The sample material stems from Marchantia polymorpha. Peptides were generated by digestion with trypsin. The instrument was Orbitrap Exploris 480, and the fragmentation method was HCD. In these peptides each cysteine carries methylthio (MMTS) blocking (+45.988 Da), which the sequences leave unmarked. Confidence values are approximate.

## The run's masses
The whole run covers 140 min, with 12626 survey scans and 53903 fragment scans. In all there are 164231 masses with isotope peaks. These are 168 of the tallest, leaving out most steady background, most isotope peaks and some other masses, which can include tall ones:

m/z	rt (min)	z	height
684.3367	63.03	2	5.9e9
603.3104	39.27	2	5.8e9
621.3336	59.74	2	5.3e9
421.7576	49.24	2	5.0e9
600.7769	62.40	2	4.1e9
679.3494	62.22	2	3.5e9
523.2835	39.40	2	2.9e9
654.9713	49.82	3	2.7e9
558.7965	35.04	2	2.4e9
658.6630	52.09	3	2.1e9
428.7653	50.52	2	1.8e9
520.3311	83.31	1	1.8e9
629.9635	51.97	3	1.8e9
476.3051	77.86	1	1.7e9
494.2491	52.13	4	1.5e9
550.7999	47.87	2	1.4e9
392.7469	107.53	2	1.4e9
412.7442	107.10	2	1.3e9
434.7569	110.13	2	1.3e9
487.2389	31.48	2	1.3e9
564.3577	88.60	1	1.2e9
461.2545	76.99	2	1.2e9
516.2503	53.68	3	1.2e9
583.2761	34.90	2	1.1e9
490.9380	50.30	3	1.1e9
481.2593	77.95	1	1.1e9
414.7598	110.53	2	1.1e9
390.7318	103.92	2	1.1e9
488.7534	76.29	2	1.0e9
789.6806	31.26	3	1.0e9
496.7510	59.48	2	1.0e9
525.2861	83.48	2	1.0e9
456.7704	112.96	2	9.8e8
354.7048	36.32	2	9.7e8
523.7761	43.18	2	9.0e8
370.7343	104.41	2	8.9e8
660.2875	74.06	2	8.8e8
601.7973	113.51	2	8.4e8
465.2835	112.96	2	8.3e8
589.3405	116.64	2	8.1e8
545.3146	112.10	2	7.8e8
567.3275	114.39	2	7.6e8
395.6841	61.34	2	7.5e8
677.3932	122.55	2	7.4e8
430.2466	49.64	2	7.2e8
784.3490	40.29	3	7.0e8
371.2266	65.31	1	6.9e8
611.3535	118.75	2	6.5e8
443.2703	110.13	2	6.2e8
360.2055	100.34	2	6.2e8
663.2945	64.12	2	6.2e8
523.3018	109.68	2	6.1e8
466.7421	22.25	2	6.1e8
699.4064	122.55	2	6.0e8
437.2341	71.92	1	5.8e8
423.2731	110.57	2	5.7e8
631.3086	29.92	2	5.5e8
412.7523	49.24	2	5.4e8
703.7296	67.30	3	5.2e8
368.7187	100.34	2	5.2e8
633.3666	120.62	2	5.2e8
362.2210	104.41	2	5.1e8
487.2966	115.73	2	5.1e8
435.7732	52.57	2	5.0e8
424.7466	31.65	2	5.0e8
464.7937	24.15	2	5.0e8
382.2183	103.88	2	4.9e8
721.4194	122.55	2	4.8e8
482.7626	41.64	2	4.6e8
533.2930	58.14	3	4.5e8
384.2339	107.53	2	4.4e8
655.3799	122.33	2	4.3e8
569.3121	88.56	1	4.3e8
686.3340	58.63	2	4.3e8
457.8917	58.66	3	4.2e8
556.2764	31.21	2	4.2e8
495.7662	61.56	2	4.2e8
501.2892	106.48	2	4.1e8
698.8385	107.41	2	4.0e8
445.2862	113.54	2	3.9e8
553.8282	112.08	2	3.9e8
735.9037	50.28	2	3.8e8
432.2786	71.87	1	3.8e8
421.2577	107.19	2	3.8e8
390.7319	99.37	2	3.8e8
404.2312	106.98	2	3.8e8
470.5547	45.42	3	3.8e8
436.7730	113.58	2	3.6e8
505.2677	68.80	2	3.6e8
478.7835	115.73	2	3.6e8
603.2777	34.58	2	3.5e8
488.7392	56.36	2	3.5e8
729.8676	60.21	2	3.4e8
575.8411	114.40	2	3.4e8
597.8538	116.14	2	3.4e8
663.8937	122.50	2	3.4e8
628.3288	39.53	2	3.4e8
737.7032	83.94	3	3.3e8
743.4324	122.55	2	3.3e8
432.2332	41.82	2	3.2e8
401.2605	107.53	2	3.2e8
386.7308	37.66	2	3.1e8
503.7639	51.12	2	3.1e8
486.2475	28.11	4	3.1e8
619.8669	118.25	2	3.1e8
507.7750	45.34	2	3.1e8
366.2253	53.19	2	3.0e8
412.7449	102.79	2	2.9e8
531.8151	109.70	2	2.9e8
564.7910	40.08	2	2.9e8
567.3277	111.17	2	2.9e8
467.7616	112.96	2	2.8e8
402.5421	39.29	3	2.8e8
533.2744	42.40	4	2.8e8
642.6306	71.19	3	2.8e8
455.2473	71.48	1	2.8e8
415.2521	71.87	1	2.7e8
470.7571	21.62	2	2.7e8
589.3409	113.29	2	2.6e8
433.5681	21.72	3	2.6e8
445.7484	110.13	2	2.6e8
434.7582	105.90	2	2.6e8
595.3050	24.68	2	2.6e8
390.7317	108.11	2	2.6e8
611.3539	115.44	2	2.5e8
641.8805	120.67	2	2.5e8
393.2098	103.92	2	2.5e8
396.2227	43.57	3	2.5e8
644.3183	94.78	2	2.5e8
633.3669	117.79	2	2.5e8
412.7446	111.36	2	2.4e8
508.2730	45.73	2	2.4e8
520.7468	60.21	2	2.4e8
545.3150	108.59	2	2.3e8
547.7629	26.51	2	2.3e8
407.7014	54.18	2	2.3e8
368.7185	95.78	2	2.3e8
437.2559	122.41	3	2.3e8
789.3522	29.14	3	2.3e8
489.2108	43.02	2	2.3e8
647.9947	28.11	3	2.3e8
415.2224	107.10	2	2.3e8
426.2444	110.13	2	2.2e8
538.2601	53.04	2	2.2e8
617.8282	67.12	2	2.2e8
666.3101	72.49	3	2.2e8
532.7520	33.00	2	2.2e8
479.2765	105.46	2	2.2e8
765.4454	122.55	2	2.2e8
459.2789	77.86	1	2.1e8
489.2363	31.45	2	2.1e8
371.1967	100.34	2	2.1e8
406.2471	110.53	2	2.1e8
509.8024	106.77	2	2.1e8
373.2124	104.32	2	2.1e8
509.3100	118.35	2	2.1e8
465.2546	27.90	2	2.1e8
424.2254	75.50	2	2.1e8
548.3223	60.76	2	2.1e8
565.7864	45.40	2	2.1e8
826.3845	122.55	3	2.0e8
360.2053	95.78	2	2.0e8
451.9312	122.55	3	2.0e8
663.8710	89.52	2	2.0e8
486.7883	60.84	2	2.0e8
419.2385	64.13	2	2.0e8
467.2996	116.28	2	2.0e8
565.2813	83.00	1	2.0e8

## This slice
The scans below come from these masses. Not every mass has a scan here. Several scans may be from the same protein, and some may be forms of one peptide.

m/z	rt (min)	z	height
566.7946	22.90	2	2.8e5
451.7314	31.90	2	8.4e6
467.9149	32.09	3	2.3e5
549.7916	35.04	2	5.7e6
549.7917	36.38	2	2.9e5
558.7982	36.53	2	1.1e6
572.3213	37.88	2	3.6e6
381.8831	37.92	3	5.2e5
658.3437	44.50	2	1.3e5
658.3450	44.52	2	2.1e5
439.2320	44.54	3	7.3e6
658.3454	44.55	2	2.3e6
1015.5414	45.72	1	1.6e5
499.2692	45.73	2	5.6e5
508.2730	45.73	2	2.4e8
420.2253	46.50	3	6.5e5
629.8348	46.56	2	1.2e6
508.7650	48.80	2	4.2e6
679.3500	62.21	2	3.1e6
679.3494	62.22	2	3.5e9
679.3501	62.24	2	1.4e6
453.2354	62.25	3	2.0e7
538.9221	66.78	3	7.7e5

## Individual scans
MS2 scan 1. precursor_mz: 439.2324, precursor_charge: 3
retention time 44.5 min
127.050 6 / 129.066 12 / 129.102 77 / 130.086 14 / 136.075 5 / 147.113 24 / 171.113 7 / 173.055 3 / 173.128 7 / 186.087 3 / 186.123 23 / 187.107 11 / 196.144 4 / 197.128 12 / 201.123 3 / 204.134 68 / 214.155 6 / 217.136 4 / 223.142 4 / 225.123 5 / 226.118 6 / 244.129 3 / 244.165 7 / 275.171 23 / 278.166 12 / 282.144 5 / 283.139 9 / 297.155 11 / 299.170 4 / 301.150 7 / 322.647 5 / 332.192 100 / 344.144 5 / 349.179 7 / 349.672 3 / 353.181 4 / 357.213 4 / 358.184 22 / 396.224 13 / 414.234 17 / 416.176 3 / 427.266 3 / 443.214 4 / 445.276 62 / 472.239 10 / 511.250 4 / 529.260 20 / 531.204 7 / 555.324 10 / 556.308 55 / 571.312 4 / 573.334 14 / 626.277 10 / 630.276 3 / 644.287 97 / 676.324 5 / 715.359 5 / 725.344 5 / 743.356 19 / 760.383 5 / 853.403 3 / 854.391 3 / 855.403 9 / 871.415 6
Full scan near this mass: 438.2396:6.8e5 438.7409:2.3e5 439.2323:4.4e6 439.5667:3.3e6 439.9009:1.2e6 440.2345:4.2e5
Assignments: 147.113 [y1+ +K]; 204.134 [y2+ +G]; 275.171 [y3+ +A]; 332.192 [y4+ +G]; 445.276 [y5+ +I]; 223.142 [y5++]; 573.334 [y6+ +Q]; 173.055 [b2+ +GD]; 301.150 [b3+ +K]; 414.234 [b4+ +L]; 529.260 [b5+ +D]; 644.287 [b6+ +D]; 322.647 [b6++]; 743.356 [b7+ +V]; 871.415 [b8+ +Q]; 129.102 [y1-H2O+]; 130.086 [y1-NH3+]; 186.123 [y2-H2O+]; 187.107 [y2-NH3+]; 556.308 [y6-NH3+]; 443.214 [y9-NH3++]; 283.139 [b3-H2O+]; 396.224 [b4-H2O+]; 511.250 [b5-H2O+]; 626.277 [b6-H2O+]; 725.344 [b7-H2O+]; 853.403 [b8-H2O+]; 854.391 [b8-NH3+]; 715.359 [a7+]; 129.066 [internal-GA]; 171.113 [internal-IG]; 186.087 [internal-GAG]; 244.129 [internal-DK]; 299.170 [internal-QIG]; 344.144 [internal-LDD]; 357.213 [internal-DKL]; 472.239 [internal-DKLD]
ID: GDKLDDVQIGAGK - secure, 99%

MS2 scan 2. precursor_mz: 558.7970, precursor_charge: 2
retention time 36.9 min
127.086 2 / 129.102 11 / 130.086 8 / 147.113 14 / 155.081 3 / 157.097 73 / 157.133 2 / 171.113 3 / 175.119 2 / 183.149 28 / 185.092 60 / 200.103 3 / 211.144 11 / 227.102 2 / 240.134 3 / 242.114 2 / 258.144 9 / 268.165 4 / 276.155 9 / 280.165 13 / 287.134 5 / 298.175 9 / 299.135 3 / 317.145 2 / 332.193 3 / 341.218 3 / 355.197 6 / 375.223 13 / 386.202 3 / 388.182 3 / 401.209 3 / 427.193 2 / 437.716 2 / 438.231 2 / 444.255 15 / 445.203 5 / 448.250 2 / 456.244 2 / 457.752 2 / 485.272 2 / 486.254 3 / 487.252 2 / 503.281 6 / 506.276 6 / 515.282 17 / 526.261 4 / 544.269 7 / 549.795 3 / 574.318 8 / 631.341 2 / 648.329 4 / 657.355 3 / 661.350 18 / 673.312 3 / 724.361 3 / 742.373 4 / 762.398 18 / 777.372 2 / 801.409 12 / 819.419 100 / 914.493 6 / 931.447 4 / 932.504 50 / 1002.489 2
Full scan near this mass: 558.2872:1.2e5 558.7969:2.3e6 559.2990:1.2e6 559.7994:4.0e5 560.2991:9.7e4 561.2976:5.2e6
Assignments: 147.113 [y1+ +K]; 276.155 [y2+ +E]; 375.223 [y3+ +V]; 503.281 [y4+ +Q]; 574.318 [y5+ +A]; 661.350 [y6+ +S]; 762.398 [y7+ +T]; 819.419 [y8+ +G]; 932.504 [y9+ +L]; 515.282 [y10++ +P]; 185.092 [b2+ +SP]; 298.175 [b3+ +L]; 355.197 [b4+ +G]; 456.244 [b5+ +T]; 742.373 [b8+ +SAQ]; 129.102 [y1-H2O+]; 130.086 [y1-NH3+]; 258.144 [y2-H2O+]; 485.272 [y4-H2O+]; 486.254 [y4-NH3+]; 801.409 [y8-H2O+]; 401.209 [y8-H2O++]; 914.493 [y9-H2O+]; 457.752 [y9-H2O++]; 506.276 [y10-H2O++]; 280.165 [b3-H2O+]; 438.231 [b5-H2O+]; 724.361 [b8-H2O+]; 157.097 [a2+]; 549.795 [parent-H2O++]; 171.113 [internal-LG]; 183.149 [internal-PL-CO]; 200.103 [internal-AQ]; 211.144 [internal-PL]; 268.165 [internal-PLG]; 287.134 [internal-SAQ]; 317.145 [internal-GTSA]; 386.202 [internal-SAQV]; 388.182 [internal-TSAQ]
ID: SPLGTSAQVEK - secure, 99%

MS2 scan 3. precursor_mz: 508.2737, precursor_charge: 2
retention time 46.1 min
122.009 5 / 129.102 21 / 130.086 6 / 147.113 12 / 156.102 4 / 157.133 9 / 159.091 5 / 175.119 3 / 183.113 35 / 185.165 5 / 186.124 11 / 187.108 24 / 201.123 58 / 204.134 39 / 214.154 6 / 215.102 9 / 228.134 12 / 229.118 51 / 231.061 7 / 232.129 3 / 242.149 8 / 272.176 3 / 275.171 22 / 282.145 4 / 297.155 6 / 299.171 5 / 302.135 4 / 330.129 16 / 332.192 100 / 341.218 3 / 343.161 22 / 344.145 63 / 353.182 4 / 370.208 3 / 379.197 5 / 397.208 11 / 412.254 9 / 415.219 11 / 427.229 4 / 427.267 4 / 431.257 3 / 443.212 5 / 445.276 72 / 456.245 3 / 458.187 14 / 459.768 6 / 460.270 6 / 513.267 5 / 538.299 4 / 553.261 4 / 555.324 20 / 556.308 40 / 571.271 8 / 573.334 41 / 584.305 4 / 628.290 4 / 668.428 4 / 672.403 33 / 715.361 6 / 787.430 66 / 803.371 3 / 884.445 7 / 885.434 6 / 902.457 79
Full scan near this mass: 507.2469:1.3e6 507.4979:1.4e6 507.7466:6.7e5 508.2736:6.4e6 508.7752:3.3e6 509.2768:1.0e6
Relative to scan 1, this peptide measures about 300.14 Da lighter. Recurring here: that scan's y1+, y2+, y3+, y4+, y5+ and y6+. Moved by the same mass: scan 1's b5+ to 229.118 (b2+ here), b6+ to 344.145 (b3+ here), b7+ to 443.212 (b4+ here), b8+ to 571.271 (b5+ here).
Assignments: 147.113 [y1+ +K]; 204.134 [y2+ +G]; 275.171 [y3+ +A]; 332.192 [y4+ +G]; 445.276 [y5+ +I]; 573.334 [y6+ +Q]; 672.403 [y7+ +V]; 787.430 [y8+ +D]; 902.457 [y9+ +D]; 229.118 [b2+ +LD]; 344.145 [b3+ +D]; 443.212 [b4+ +V]; 571.271 [b5+ +Q]; 129.102 [y1-H2O+]; 130.086 [y1-NH3+]; 186.124 [y2-H2O+]; 187.108 [y2-NH3+]; 556.308 [y6-NH3+]; 884.445 [y9-H2O+]; 885.434 [y9-NH3+]; 553.261 [b5-H2O+]; 201.123 [a2+]; 415.219 [a4+]; 214.154 [internal-QI-CO]; 215.102 [internal-DV]; 228.134 [internal-VQ]; 231.061 [internal-DD]; 242.149 [internal-QI]; 299.171 [internal-QIG]; 330.129 [internal-DDV]; 341.218 [internal-VQI]; 343.161 [internal-DVQ]; 370.208 [internal-QIGA]; 456.245 [internal-DVQI]; 458.187 [internal-DDVQ]
ID: LDDVQIGAGK - secure, 99%

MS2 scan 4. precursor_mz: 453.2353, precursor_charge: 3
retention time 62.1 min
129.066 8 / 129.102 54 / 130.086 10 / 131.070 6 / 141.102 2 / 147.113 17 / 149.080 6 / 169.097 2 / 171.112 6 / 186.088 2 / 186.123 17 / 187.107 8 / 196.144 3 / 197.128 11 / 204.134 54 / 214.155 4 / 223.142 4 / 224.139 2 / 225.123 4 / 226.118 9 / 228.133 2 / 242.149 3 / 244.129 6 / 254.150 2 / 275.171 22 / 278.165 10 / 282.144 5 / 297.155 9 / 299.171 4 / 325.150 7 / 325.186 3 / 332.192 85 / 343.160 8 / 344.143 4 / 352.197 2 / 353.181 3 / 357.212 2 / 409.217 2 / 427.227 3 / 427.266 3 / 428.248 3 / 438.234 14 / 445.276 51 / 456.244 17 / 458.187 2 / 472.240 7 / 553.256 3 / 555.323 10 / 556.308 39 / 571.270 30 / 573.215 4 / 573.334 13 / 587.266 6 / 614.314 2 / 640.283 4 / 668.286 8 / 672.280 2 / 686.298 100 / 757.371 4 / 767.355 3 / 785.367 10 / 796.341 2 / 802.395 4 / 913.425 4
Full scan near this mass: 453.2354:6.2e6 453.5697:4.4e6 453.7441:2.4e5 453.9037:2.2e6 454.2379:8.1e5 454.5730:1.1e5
Relative to scan 1, this peptide measures about 42.01 Da heavier. The peaks in common include that scan's y1+, y2+, y3+, y4+, y5+, y5++ and y6+. Moved by the same mass: that scan's b3+ to 343.160, b4+ to 456.244, b5+ to 571.270, b6+ to 686.298, b7+ to 785.367.
Assignments: 147.113 [y1+ +K]; 204.134 [y2+ +G]; 275.171 [y3+ +A]; 332.192 [y4+ +G]; 445.276 [y5+ +I]; 223.142 [y5++]; 573.334 [y6+ +Q]; 343.160 [b3+ +(+42.01)-GDK]; 456.244 [b4+ +L]; 571.270 [b5+ +D]; 686.298 [b6+ +D]; 785.367 [b7+ +V]; 913.425 [b8+ +Q]; 129.102 [y1-H2O+]; 130.086 [y1-NH3+]; 186.123 [y2-H2O+]; 187.107 [y2-NH3+]; 428.248 [y5-NH3+]; 556.308 [y6-NH3+]; 325.150 [b3-H2O+]; 438.234 [b4-H2O+]; 553.256 [b5-H2O+]; 668.286 [b6-H2O+]; 767.355 [b7-H2O+]; 757.371 [a7+]; 129.066 [internal-GA]; 171.112 [internal-IG]; 186.088 [internal-GAG]; 214.155 [internal-QI-CO]; 228.133 [internal-VQ]; 242.149 [internal-QI]; 244.129 [internal-DK]; 299.171 [internal-QIG]; 344.143 [internal-LDD]; 357.212 [internal-DKL]; 458.187 [internal-DDVQ]; 472.240 [internal-DKLD]
ID: (+42.01)-GDKLDDVQIGAGK - secure, 99%

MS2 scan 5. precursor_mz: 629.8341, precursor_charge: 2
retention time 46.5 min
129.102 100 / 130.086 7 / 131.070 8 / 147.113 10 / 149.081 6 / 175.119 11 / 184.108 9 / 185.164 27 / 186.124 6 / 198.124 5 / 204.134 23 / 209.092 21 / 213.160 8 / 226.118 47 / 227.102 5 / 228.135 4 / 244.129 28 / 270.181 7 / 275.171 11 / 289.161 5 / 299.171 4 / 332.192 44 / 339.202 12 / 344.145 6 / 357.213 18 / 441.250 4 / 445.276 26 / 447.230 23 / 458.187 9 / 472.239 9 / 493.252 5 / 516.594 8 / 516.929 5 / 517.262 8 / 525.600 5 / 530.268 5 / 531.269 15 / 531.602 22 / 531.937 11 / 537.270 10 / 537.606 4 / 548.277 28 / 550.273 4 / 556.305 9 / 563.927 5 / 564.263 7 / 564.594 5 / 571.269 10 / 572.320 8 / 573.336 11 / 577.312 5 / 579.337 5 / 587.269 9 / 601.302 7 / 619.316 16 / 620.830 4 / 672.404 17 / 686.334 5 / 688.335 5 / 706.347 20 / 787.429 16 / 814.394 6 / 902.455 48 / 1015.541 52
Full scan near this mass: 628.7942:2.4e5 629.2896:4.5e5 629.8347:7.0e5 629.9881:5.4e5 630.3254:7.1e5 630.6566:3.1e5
Relative to scan 1, the neutral mass is about 57.02 Da lighter. Recurring here: scan 1's y1+, y2+, y3+, y4+, y5+ and y6+. Moved by the same mass: that scan's b3+ to 244.129 (b2+ here), b4+ to 357.213 (b3+ here), b5+ to 472.239 (b4+ here), b6+ to 587.269 (b5+ here), b7+ to 686.334 (b6+ here).
Assignments: 147.113 [y1+ +K]; 204.134 [y2+ +G]; 275.171 [y3+ +A]; 332.192 [y4+ +G]; 445.276 [y5+ +I]; 573.336 [y6+ +Q]; 672.404 [y7+ +V]; 787.429 [y8+ +D]; 902.455 [y9+ +D]; 1015.541 [y10+ +L]; 572.320 [y11++ +K]; 244.129 [b2+ +DK]; 357.213 [b3+ +L]; 472.239 [b4+ +D]; 587.269 [b5+ +D]; 686.334 [b6+ +V]; 814.394 [b7+ +Q]; 129.102 [y1-H2O+]; 130.086 [y1-NH3+]; 186.124 [y2-H2O+]; 556.305 [y6-NH3+]; 226.118 [b2-H2O+]; 227.102 [b2-NH3+]; 339.202 [b3-H2O+]; 620.830 [parent-H2O++]; 228.135 [internal-VQ]; 299.171 [internal-QIG]; 344.145 [internal-LDD]; 458.187 [internal-DDVQ]
ID: DKLDDVQIGAGK - secure, 99%

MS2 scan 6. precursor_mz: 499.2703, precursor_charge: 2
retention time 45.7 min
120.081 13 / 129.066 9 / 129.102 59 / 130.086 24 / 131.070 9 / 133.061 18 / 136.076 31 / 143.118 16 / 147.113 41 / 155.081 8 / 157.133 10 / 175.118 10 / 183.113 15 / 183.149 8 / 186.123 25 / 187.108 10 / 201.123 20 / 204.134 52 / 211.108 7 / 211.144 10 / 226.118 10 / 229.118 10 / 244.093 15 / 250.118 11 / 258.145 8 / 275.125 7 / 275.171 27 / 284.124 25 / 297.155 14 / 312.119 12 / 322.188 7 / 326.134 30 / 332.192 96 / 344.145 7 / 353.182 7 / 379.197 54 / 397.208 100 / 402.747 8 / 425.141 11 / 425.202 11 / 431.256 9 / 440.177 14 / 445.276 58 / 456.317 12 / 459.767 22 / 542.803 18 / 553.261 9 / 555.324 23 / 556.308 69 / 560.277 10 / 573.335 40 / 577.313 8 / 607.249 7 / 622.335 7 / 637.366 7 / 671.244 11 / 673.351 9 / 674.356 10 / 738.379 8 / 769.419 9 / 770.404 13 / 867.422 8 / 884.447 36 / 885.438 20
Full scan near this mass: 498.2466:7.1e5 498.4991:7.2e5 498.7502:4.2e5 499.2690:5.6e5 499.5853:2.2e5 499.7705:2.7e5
Relative to scan 3, this peptide measures about 18.01 Da lighter. Recurring here: scan 3's b2+, y1+, y2+, y3+, y4+, y5+ and y6+. Shifted by that mass: scan 3's b3+ to 326.134, b4+ to 425.202, b5+ to 553.261, y8+ to 769.419, y9+ to 884.447.
Assignments: 147.113 [y1+ +K]; 204.134 [y2+ +G]; 275.171 [y3+ +A]; 332.192 [y4+ +G]; 445.276 [y5+ +I]; 573.335 [y6+ +Q]; 769.419 [y8+ +D(-18.01)V]; 884.447 [y9+ +D]; 229.118 [b2+ +LD]; 326.134 [b3+ +D(-18.01)]; 425.202 [b4+ +V]; 553.261 [b5+ +Q]; 129.102 [y1-H2O+]; 130.086 [y1-NH3+]; 186.123 [y2-H2O+]; 187.108 [y2-NH3+]; 258.145 [y3-NH3+]; 556.308 [y6-NH3+]; 867.422 [y9-NH3+]; 211.108 [b2-H2O+]; 201.123 [a2+]; 397.208 [a4+]; 129.066 [internal-GA]; 312.119 [internal-DD(-18.01)V]; 440.177 [internal-DD(-18.01)VQ]
ID: LDD(-18.01)VQIGAGK - favoured, 70%; LD(-18.01)DVQIGAGK - outside chance, 15%
Positional isomers that this scan does not fully resolve.

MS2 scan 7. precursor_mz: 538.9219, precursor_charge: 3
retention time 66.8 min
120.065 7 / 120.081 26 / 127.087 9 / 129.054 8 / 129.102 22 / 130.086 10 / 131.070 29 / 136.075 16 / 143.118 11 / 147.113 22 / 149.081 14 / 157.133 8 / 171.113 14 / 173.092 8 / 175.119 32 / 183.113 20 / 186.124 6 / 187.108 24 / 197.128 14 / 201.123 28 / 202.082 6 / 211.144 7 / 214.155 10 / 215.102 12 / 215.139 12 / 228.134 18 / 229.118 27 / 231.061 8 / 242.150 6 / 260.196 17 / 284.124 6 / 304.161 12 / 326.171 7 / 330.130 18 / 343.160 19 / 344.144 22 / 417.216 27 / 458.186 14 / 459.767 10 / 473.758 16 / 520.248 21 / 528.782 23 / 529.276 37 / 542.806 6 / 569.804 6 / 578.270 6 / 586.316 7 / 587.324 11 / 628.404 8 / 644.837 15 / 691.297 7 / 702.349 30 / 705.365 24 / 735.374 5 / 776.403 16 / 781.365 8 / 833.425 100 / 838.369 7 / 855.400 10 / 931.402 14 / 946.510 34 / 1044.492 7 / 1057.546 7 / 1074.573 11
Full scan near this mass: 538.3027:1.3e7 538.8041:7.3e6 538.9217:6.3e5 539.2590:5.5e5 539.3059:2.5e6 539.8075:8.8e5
Against scan 3, the neutral mass is about 599.21 Da heavier. The peaks in common include scan 3's b2+ and b3+. Shifted by that mass: that scan's y4+ to 931.402 (y8+ here), y5+ to 1044.492 (y9+ here).
Assignments: 175.119 [y1+ +R]; 304.161 [y2+ +E]; 931.402 [y8+]; 1044.492 [y9+ +I]; 229.118 [b2+ +LD]; 344.144 [b3+ +D]; 520.248 [y4-H3PO4+]; 705.365 [y6-H3PO4+]; 776.403 [y7-H3PO4+]; 833.425 [y8-H3PO4+]; 417.216 [y8-H3PO4++]; 946.510 [y9-H3PO4+]; 473.758 [y9-H3PO4++]; 1074.573 [y10-H3PO4+]; 587.324 [y11-H3PO4++]; 644.837 [y12-H3PO4++]; 702.349 [y13-H3PO4++]; 201.123 [a2+]; 143.118 [internal-IG-CO]; 171.113 [internal-IG]; 186.124 [internal-GK]; 187.108 [internal-DV-CO]; 214.155 [internal-QI-CO]; 215.102 [internal-DV]; 228.134 [internal-VQ]; 231.061 [internal-DD]; 242.150 [internal-QI]; 330.130 [internal-DDV]; 343.160 [internal-DVQ]; 458.186 [internal-DDVQ]; 120.081 [Imm-F]
ID: LDDVQIGAGKFS(+79.97)ER - secure, 98%

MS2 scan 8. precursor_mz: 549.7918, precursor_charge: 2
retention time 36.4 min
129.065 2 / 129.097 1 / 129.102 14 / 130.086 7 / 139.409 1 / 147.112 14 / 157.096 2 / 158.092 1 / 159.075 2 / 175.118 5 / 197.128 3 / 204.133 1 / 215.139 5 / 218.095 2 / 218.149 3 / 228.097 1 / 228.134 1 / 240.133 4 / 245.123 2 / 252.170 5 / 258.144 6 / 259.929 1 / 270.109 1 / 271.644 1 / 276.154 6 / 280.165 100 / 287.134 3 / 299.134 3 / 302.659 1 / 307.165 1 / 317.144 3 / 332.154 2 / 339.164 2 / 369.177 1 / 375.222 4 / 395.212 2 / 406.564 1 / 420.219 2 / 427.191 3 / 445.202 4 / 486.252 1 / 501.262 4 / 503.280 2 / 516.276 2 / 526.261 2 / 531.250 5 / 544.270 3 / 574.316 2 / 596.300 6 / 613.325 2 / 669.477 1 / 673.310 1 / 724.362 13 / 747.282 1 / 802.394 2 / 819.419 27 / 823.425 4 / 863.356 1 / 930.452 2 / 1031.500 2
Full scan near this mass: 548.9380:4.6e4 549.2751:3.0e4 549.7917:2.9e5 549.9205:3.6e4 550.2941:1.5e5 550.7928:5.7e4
Compared with scan 2, this peptide measures about 18.01 Da lighter. The peaks in common include scan 2's y1+, y2+, y3+, y4+, y5+ and y8+. Moved by the same mass: scan 2's b3+ to 280.165, b8+ to 724.362.
Assignments: 147.112 [y1+ +K]; 276.154 [y2+ +E]; 375.222 [y3+ +V]; 503.280 [y4+ +Q]; 574.316 [y5+ +A]; 819.419 [y8+ +GTS]; 280.165 [b3+ +S(-18.01)PL]; 596.300 [b7+]; 724.362 [b8+ +Q]; 823.425 [b9+ +V]; 129.102 [y1-H2O+]; 130.086 [y1-NH3+]; 258.144 [y2-H2O+]; 486.252 [y4-NH3+]; 802.394 [y8-NH3+]; 420.219 [b5-H2O+]; 252.170 [a3+]; 159.075 [internal-GT]; 228.134 [internal-QV]; 287.134 [internal-SAQ]; 317.144 [internal-GTSA]
ID: S(-18.01)PLGTSAQVEK - probable, 85%

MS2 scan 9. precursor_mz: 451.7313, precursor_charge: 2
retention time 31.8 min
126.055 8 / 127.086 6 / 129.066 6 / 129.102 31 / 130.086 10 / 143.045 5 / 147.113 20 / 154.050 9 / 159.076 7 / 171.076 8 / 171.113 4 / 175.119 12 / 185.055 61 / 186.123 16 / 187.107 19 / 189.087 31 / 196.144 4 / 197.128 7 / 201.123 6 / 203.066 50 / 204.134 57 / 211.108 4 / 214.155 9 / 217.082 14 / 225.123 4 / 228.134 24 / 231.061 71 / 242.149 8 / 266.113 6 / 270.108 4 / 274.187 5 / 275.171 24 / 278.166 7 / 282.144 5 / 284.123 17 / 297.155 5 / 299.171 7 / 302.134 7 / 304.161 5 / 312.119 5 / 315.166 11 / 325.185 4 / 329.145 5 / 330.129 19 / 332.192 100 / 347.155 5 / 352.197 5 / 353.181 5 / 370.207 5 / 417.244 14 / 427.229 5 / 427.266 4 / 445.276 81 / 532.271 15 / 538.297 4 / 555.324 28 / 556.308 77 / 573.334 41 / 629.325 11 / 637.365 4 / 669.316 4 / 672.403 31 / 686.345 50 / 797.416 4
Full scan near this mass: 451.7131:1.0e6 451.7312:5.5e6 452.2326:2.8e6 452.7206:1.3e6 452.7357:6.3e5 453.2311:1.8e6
Against scan 3, the neutral mass is about 113.08 Da lighter. Recurring here: scan 3's y1+, y2+, y3+, y4+, y5+, y6+ and y7+. Shifted by that mass: that scan's b3+ to 231.061 (b2+ here), b4+ to 330.129 (b3+ here).
Assignments: 147.113 [y1+ +K]; 204.134 [y2+ +G]; 275.171 [y3+ +A]; 332.192 [y4+ +G]; 445.276 [y5+ +I]; 573.334 [y6+ +Q]; 672.403 [y7+ +V]; 231.061 [b2+ +DD]; 330.129 [b3+ +V]; 129.102 [y1-H2O+]; 130.086 [y1-NH3+]; 186.123 [y2-H2O+]; 187.107 [y2-NH3+]; 315.166 [y4-NH3+]; 556.308 [y6-NH3+]; 312.119 [b3-H2O+]; 203.066 [a2+]; 302.134 [a3+]; 129.066 [internal-GA]; 171.113 [internal-IG]; 214.155 [internal-QI-CO]; 228.134 [internal-VQ]; 242.149 [internal-QI]; 299.171 [internal-QIG]; 370.207 [internal-QIGA]
ID: DDVQIGAGK - secure, 99%

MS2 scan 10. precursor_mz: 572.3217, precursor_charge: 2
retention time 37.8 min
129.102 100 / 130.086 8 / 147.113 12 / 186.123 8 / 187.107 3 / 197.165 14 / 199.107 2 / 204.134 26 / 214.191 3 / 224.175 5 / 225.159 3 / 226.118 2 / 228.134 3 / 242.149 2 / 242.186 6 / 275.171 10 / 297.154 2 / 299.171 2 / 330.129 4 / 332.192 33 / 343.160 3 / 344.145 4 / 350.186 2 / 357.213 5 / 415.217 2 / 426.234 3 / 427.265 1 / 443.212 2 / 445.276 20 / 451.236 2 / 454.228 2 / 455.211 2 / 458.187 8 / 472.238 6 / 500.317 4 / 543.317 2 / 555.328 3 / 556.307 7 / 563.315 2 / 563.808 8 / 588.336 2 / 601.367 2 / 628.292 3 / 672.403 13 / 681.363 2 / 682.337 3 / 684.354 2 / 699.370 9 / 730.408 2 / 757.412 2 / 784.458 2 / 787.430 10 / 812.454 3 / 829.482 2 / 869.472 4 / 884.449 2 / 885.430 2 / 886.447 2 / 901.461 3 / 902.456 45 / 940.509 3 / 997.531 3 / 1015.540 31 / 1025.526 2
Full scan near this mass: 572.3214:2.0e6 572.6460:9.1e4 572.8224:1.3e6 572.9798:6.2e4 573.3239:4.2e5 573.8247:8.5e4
Against scan 5, this peptide measures about 115.02 Da lighter. Recurring here: that scan's y2+, y3+, y4+, y5+, y7+, y8+, y9+ and y10+. Moved by the same mass: scan 5's b3+ to 242.186 (b2+ here), b4+ to 357.213 (b3+ here), b5+ to 472.238 (b4+ here), b7+ to 699.370 (b6+ here).
Assignments: 147.113 [y1+ +K]; 204.134 [y2+ +G]; 275.171 [y3+ +A]; 332.192 [y4+ +G]; 445.276 [y5+ +I]; 672.403 [y7+ +VQ]; 787.430 [y8+ +D]; 902.456 [y9+ +D]; 1015.540 [y10+ +L]; 242.186 [b2+ +KL]; 357.213 [b3+ +D]; 472.238 [b4+ +D]; 699.370 [b6+ +VQ]; 350.186 [b6++]; 812.454 [b7+ +I]; 869.472 [b8+ +G]; 940.509 [b9+ +A]; 997.531 [b10+ +G]; 129.102 [y1-H2O+]; 130.086 [y1-NH3+]; 186.123 [y2-H2O+]; 187.107 [y2-NH3+]; 556.307 [y6-NH3+]; 884.449 [y9-H2O+]; 885.430 [y9-NH3+]; 224.175 [b2-H2O+]; 225.159 [b2-NH3+]; 454.228 [b4-H2O+]; 455.211 [b4-NH3+]; 682.337 [b6-NH3+]; 426.234 [b8-H2O++]; 214.191 [a2+]; 784.458 [a7+]; 563.315 [parent-H2O++]; 563.808 [parent-NH3++]; 228.134 [internal-VQ]; 242.149 [internal-QI]; 299.171 [internal-QIG]; 330.129 [internal-DDV]; 343.160 [internal-DVQ]; 344.145 [internal-LDD]; 443.212 [internal-LDDV]; 458.187 [internal-DDVQ]
ID: KLDDVQIGAGK - secure, 99%

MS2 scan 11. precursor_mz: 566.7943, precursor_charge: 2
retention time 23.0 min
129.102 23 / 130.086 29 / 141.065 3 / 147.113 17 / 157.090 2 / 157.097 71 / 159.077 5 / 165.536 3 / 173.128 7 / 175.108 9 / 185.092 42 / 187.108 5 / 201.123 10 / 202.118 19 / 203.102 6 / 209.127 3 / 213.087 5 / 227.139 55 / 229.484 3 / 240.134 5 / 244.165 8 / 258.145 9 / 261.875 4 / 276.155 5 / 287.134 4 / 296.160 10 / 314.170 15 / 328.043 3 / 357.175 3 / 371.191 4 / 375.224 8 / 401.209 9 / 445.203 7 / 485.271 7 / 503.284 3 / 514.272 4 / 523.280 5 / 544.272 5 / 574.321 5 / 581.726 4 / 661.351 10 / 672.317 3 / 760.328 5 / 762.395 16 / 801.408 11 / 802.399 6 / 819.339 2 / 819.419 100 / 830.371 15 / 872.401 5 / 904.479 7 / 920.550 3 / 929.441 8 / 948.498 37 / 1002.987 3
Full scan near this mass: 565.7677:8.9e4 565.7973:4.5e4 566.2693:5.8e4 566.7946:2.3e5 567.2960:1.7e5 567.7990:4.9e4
Assignments: no assignments
ID: unknown

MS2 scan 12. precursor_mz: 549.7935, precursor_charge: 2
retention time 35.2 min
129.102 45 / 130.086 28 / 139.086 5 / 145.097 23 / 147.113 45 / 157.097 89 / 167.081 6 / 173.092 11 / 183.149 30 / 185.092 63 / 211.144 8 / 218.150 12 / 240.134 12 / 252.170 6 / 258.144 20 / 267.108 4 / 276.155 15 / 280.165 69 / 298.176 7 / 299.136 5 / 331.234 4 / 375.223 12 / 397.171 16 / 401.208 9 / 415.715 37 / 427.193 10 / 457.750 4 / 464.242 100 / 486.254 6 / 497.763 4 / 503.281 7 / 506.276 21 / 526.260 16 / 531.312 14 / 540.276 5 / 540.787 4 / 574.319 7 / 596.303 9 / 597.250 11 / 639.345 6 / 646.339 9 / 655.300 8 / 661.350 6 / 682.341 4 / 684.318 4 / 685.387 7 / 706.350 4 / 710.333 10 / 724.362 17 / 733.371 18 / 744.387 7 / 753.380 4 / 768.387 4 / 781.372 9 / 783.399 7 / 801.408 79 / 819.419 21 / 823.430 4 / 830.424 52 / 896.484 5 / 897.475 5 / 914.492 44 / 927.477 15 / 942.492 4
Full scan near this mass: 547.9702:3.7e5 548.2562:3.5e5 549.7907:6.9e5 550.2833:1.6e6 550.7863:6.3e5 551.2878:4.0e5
The same precursor as scan 8. A modification may sit on another residue here, which would move the fragments between the two sites. Recurring here: scan 8's b7+, b8+, b9+, y1+, y2+, y3+, y4+ and y5+.
Assignments: 147.113 [y1+ +K]; 276.155 [y2+ +E]; 375.223 [y3+ +V]; 503.281 [y4+ +Q]; 574.319 [y5+ +A]; 661.350 [y6+ +S]; 744.387 [y7+ +T(-18.01)]; 801.408 [y8+ +G]; 401.208 [y8++]; 914.492 [y9+ +L]; 457.750 [y9++]; 506.276 [y10++ +P]; 185.092 [b2+ +SP]; 298.176 [b3+ +L]; 596.303 [b7+]; 724.362 [b8+ +Q]; 823.430 [b9+ +V]; 129.102 [y1-H2O+]; 130.086 [y1-NH3+]; 258.144 [y2-H2O+]; 486.254 [y4-NH3+]; 783.399 [y8-H2O+]; 896.484 [y9-H2O+]; 497.763 [y10-NH3++]; 167.081 [b2-H2O+]; 280.165 [b3-H2O+]; 706.350 [b8-H2O+]; 157.097 [a2+]; 540.787 [parent-H2O++]; 183.149 [internal-PL-CO]; 211.144 [internal-PL]; 299.136 [internal-GT(-18.01)SA]
ID: SPLGT(-18.01)SAQVEK - probable, 85%

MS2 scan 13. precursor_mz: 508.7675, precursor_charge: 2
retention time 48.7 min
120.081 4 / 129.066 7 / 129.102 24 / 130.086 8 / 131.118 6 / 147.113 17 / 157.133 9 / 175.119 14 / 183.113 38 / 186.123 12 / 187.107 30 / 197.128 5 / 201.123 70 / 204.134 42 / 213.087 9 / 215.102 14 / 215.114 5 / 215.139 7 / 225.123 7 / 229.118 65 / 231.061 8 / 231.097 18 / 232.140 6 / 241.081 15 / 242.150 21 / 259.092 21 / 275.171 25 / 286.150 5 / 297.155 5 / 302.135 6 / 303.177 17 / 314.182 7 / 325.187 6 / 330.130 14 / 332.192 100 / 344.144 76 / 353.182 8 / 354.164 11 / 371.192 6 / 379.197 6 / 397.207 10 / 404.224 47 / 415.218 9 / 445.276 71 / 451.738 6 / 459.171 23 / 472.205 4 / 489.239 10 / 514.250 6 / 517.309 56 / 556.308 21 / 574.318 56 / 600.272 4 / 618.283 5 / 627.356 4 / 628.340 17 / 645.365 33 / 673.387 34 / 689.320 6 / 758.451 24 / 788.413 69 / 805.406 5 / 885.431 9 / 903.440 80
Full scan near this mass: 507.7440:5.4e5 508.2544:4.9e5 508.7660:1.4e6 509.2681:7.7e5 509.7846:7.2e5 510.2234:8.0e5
Compared with scan 3, this peptide measures about 0.99 Da heavier. The peaks in common include scan 3's b2+, b3+, y1+, y2+, y3+, y4+ and y5+. Moved by the same mass: that scan's y6+ to 574.318, y7+ to 673.387, y8+ to 788.413, y9+ to 903.440.
Assignments: 147.113 [y1+ +K]; 204.134 [y2+ +G]; 275.171 [y3+ +A]; 332.192 [y4+ +G]; 445.276 [y5+ +I]; 574.318 [y6+ +Q(+0.98)]; 673.387 [y7+ +V]; 788.413 [y8+ +D]; 903.440 [y9+ +D]; 229.118 [b2+ +LD]; 344.144 [b3+ +D]; 129.102 [y1-H2O+]; 130.086 [y1-NH3+]; 186.123 [y2-H2O+]; 187.107 [y2-NH3+]; 314.182 [y4-H2O+]; 885.431 [y9-H2O+]; 201.123 [a2+]; 129.066 [internal-GA]; 215.102 [internal-DV]; 231.061 [internal-DD]; 242.150 [internal-IGA]; 330.130 [internal-DDV]; 371.192 [internal-Q(+0.98)IGA]; 459.171 [internal-DDVQ(+0.98)]
ID: LDDVQ(+0.98)IGAGK - secure, 99%

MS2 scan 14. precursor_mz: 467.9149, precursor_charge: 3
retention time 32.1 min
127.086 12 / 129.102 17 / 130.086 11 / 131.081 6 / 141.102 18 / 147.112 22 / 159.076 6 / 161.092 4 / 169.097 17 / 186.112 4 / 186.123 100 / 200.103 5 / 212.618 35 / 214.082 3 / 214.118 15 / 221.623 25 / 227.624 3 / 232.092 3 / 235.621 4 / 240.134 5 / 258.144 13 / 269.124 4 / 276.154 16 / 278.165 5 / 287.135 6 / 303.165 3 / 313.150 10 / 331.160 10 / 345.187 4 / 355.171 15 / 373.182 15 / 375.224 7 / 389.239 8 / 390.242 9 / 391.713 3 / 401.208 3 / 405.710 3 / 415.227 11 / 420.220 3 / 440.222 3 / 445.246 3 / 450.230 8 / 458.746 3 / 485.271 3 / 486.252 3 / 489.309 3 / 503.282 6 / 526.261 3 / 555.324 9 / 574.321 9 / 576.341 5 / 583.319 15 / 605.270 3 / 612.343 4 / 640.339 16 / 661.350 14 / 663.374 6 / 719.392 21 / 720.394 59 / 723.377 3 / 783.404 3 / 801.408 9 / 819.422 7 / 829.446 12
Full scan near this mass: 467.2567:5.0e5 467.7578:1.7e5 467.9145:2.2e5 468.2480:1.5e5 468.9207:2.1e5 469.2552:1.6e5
Against scan 2, the neutral mass is about 285.14 Da heavier. Recurring here: that scan's y1+, y2+, y3+, y4+, y5+, y6+ and y8+. Shifted by that mass: scan 2's b3+ to 583.319 (b5+ here), b4+ to 640.339 (b6+ here).
Assignments: 147.112 [y1+ +K]; 276.154 [y2+ +E]; 375.224 [y3+ +V]; 503.282 [y4+ +Q]; 574.321 [y5+ +A]; 661.350 [y6+ +S]; 819.422 [y8+ +GT]; 373.182 [b3+ +ERS]; 235.621 [b4++ +P]; 583.319 [b5+ +L]; 640.339 [b6+ +G]; 450.230 [b9++ +TSA]; 129.102 [y1-H2O+]; 130.086 [y1-NH3+]; 258.144 [y2-H2O+]; 485.271 [y4-H2O+]; 486.252 [y4-NH3+]; 801.408 [y8-H2O+]; 401.208 [y8-H2O++]; 269.124 [b2-NH3+]; 355.171 [b3-H2O+]; 723.377 [b7-H2O+]; 405.710 [b8-H2O++]; 345.187 [a3+]; 555.324 [a5+]; 612.343 [a6+]; 287.135 [internal-SAQ]
ID: ERSPLGTSAQVEK - secure, 99%

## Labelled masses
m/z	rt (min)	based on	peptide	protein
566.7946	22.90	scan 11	unknown	-
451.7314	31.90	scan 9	DDVQIGAGK	Uncharacterized protein (A0A176W9S1)
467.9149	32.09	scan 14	ERSPLGTSAQVEK	Uncharacterized protein (A0A176W9S1)
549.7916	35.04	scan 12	SPLGT(-18.01)SAQVEK	Uncharacterized protein (A0A176W9S1)
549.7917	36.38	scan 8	S(-18.01)PLGTSAQVEK	Uncharacterized protein (A0A176W9S1)
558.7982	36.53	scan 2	SPLGTSAQVEK	Uncharacterized protein (A0A176W9S1)
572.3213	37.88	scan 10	KLDDVQIGAGK	Uncharacterized protein (A0A176W9S1)
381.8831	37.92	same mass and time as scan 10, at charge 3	KLDDVQIGAGK	Uncharacterized protein (A0A176W9S1)
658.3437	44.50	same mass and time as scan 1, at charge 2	GDKLDDVQIGAGK	Uncharacterized protein (A0A176W9S1)
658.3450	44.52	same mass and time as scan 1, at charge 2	GDKLDDVQIGAGK	Uncharacterized protein (A0A176W9S1)
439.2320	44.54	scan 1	GDKLDDVQIGAGK	Uncharacterized protein (A0A176W9S1)
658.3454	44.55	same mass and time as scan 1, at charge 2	GDKLDDVQIGAGK	Uncharacterized protein (A0A176W9S1)
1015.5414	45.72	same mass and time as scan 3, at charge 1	LDDVQIGAGK	Uncharacterized protein (A0A176W9S1)
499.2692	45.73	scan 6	LDD(-18.01)VQIGAGK (site uncertain)	Uncharacterized protein (A0A176W9S1)
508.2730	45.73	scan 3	LDDVQIGAGK	Uncharacterized protein (A0A176W9S1)
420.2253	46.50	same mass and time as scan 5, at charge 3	DKLDDVQIGAGK	Uncharacterized protein (A0A176W9S1)
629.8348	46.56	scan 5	DKLDDVQIGAGK	Uncharacterized protein (A0A176W9S1)
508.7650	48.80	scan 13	LDDVQ(+0.98)IGAGK	Uncharacterized protein (A0A176W9S1)
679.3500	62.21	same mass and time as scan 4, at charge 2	(+42.01)-GDKLDDVQIGAGK	Uncharacterized protein (A0A176W9S1)
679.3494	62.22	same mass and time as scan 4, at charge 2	(+42.01)-GDKLDDVQIGAGK	Uncharacterized protein (A0A176W9S1)
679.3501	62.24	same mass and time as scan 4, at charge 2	(+42.01)-GDKLDDVQIGAGK	Uncharacterized protein (A0A176W9S1)
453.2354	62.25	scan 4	(+42.01)-GDKLDDVQIGAGK	Uncharacterized protein (A0A176W9S1)
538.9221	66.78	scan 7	LDDVQIGAGKFS(+79.97)ER	Uncharacterized protein (A0A176W9S1)

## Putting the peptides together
- Scans 1, 2, 3, 4, 5, 6, 7, 8, 9, 10, 12, 13 and 14: 8 peptides of Uncharacterized protein (AXG93_3102s1480, A0A176W9S1). These scans cover residues 2-29 of its 285 residues.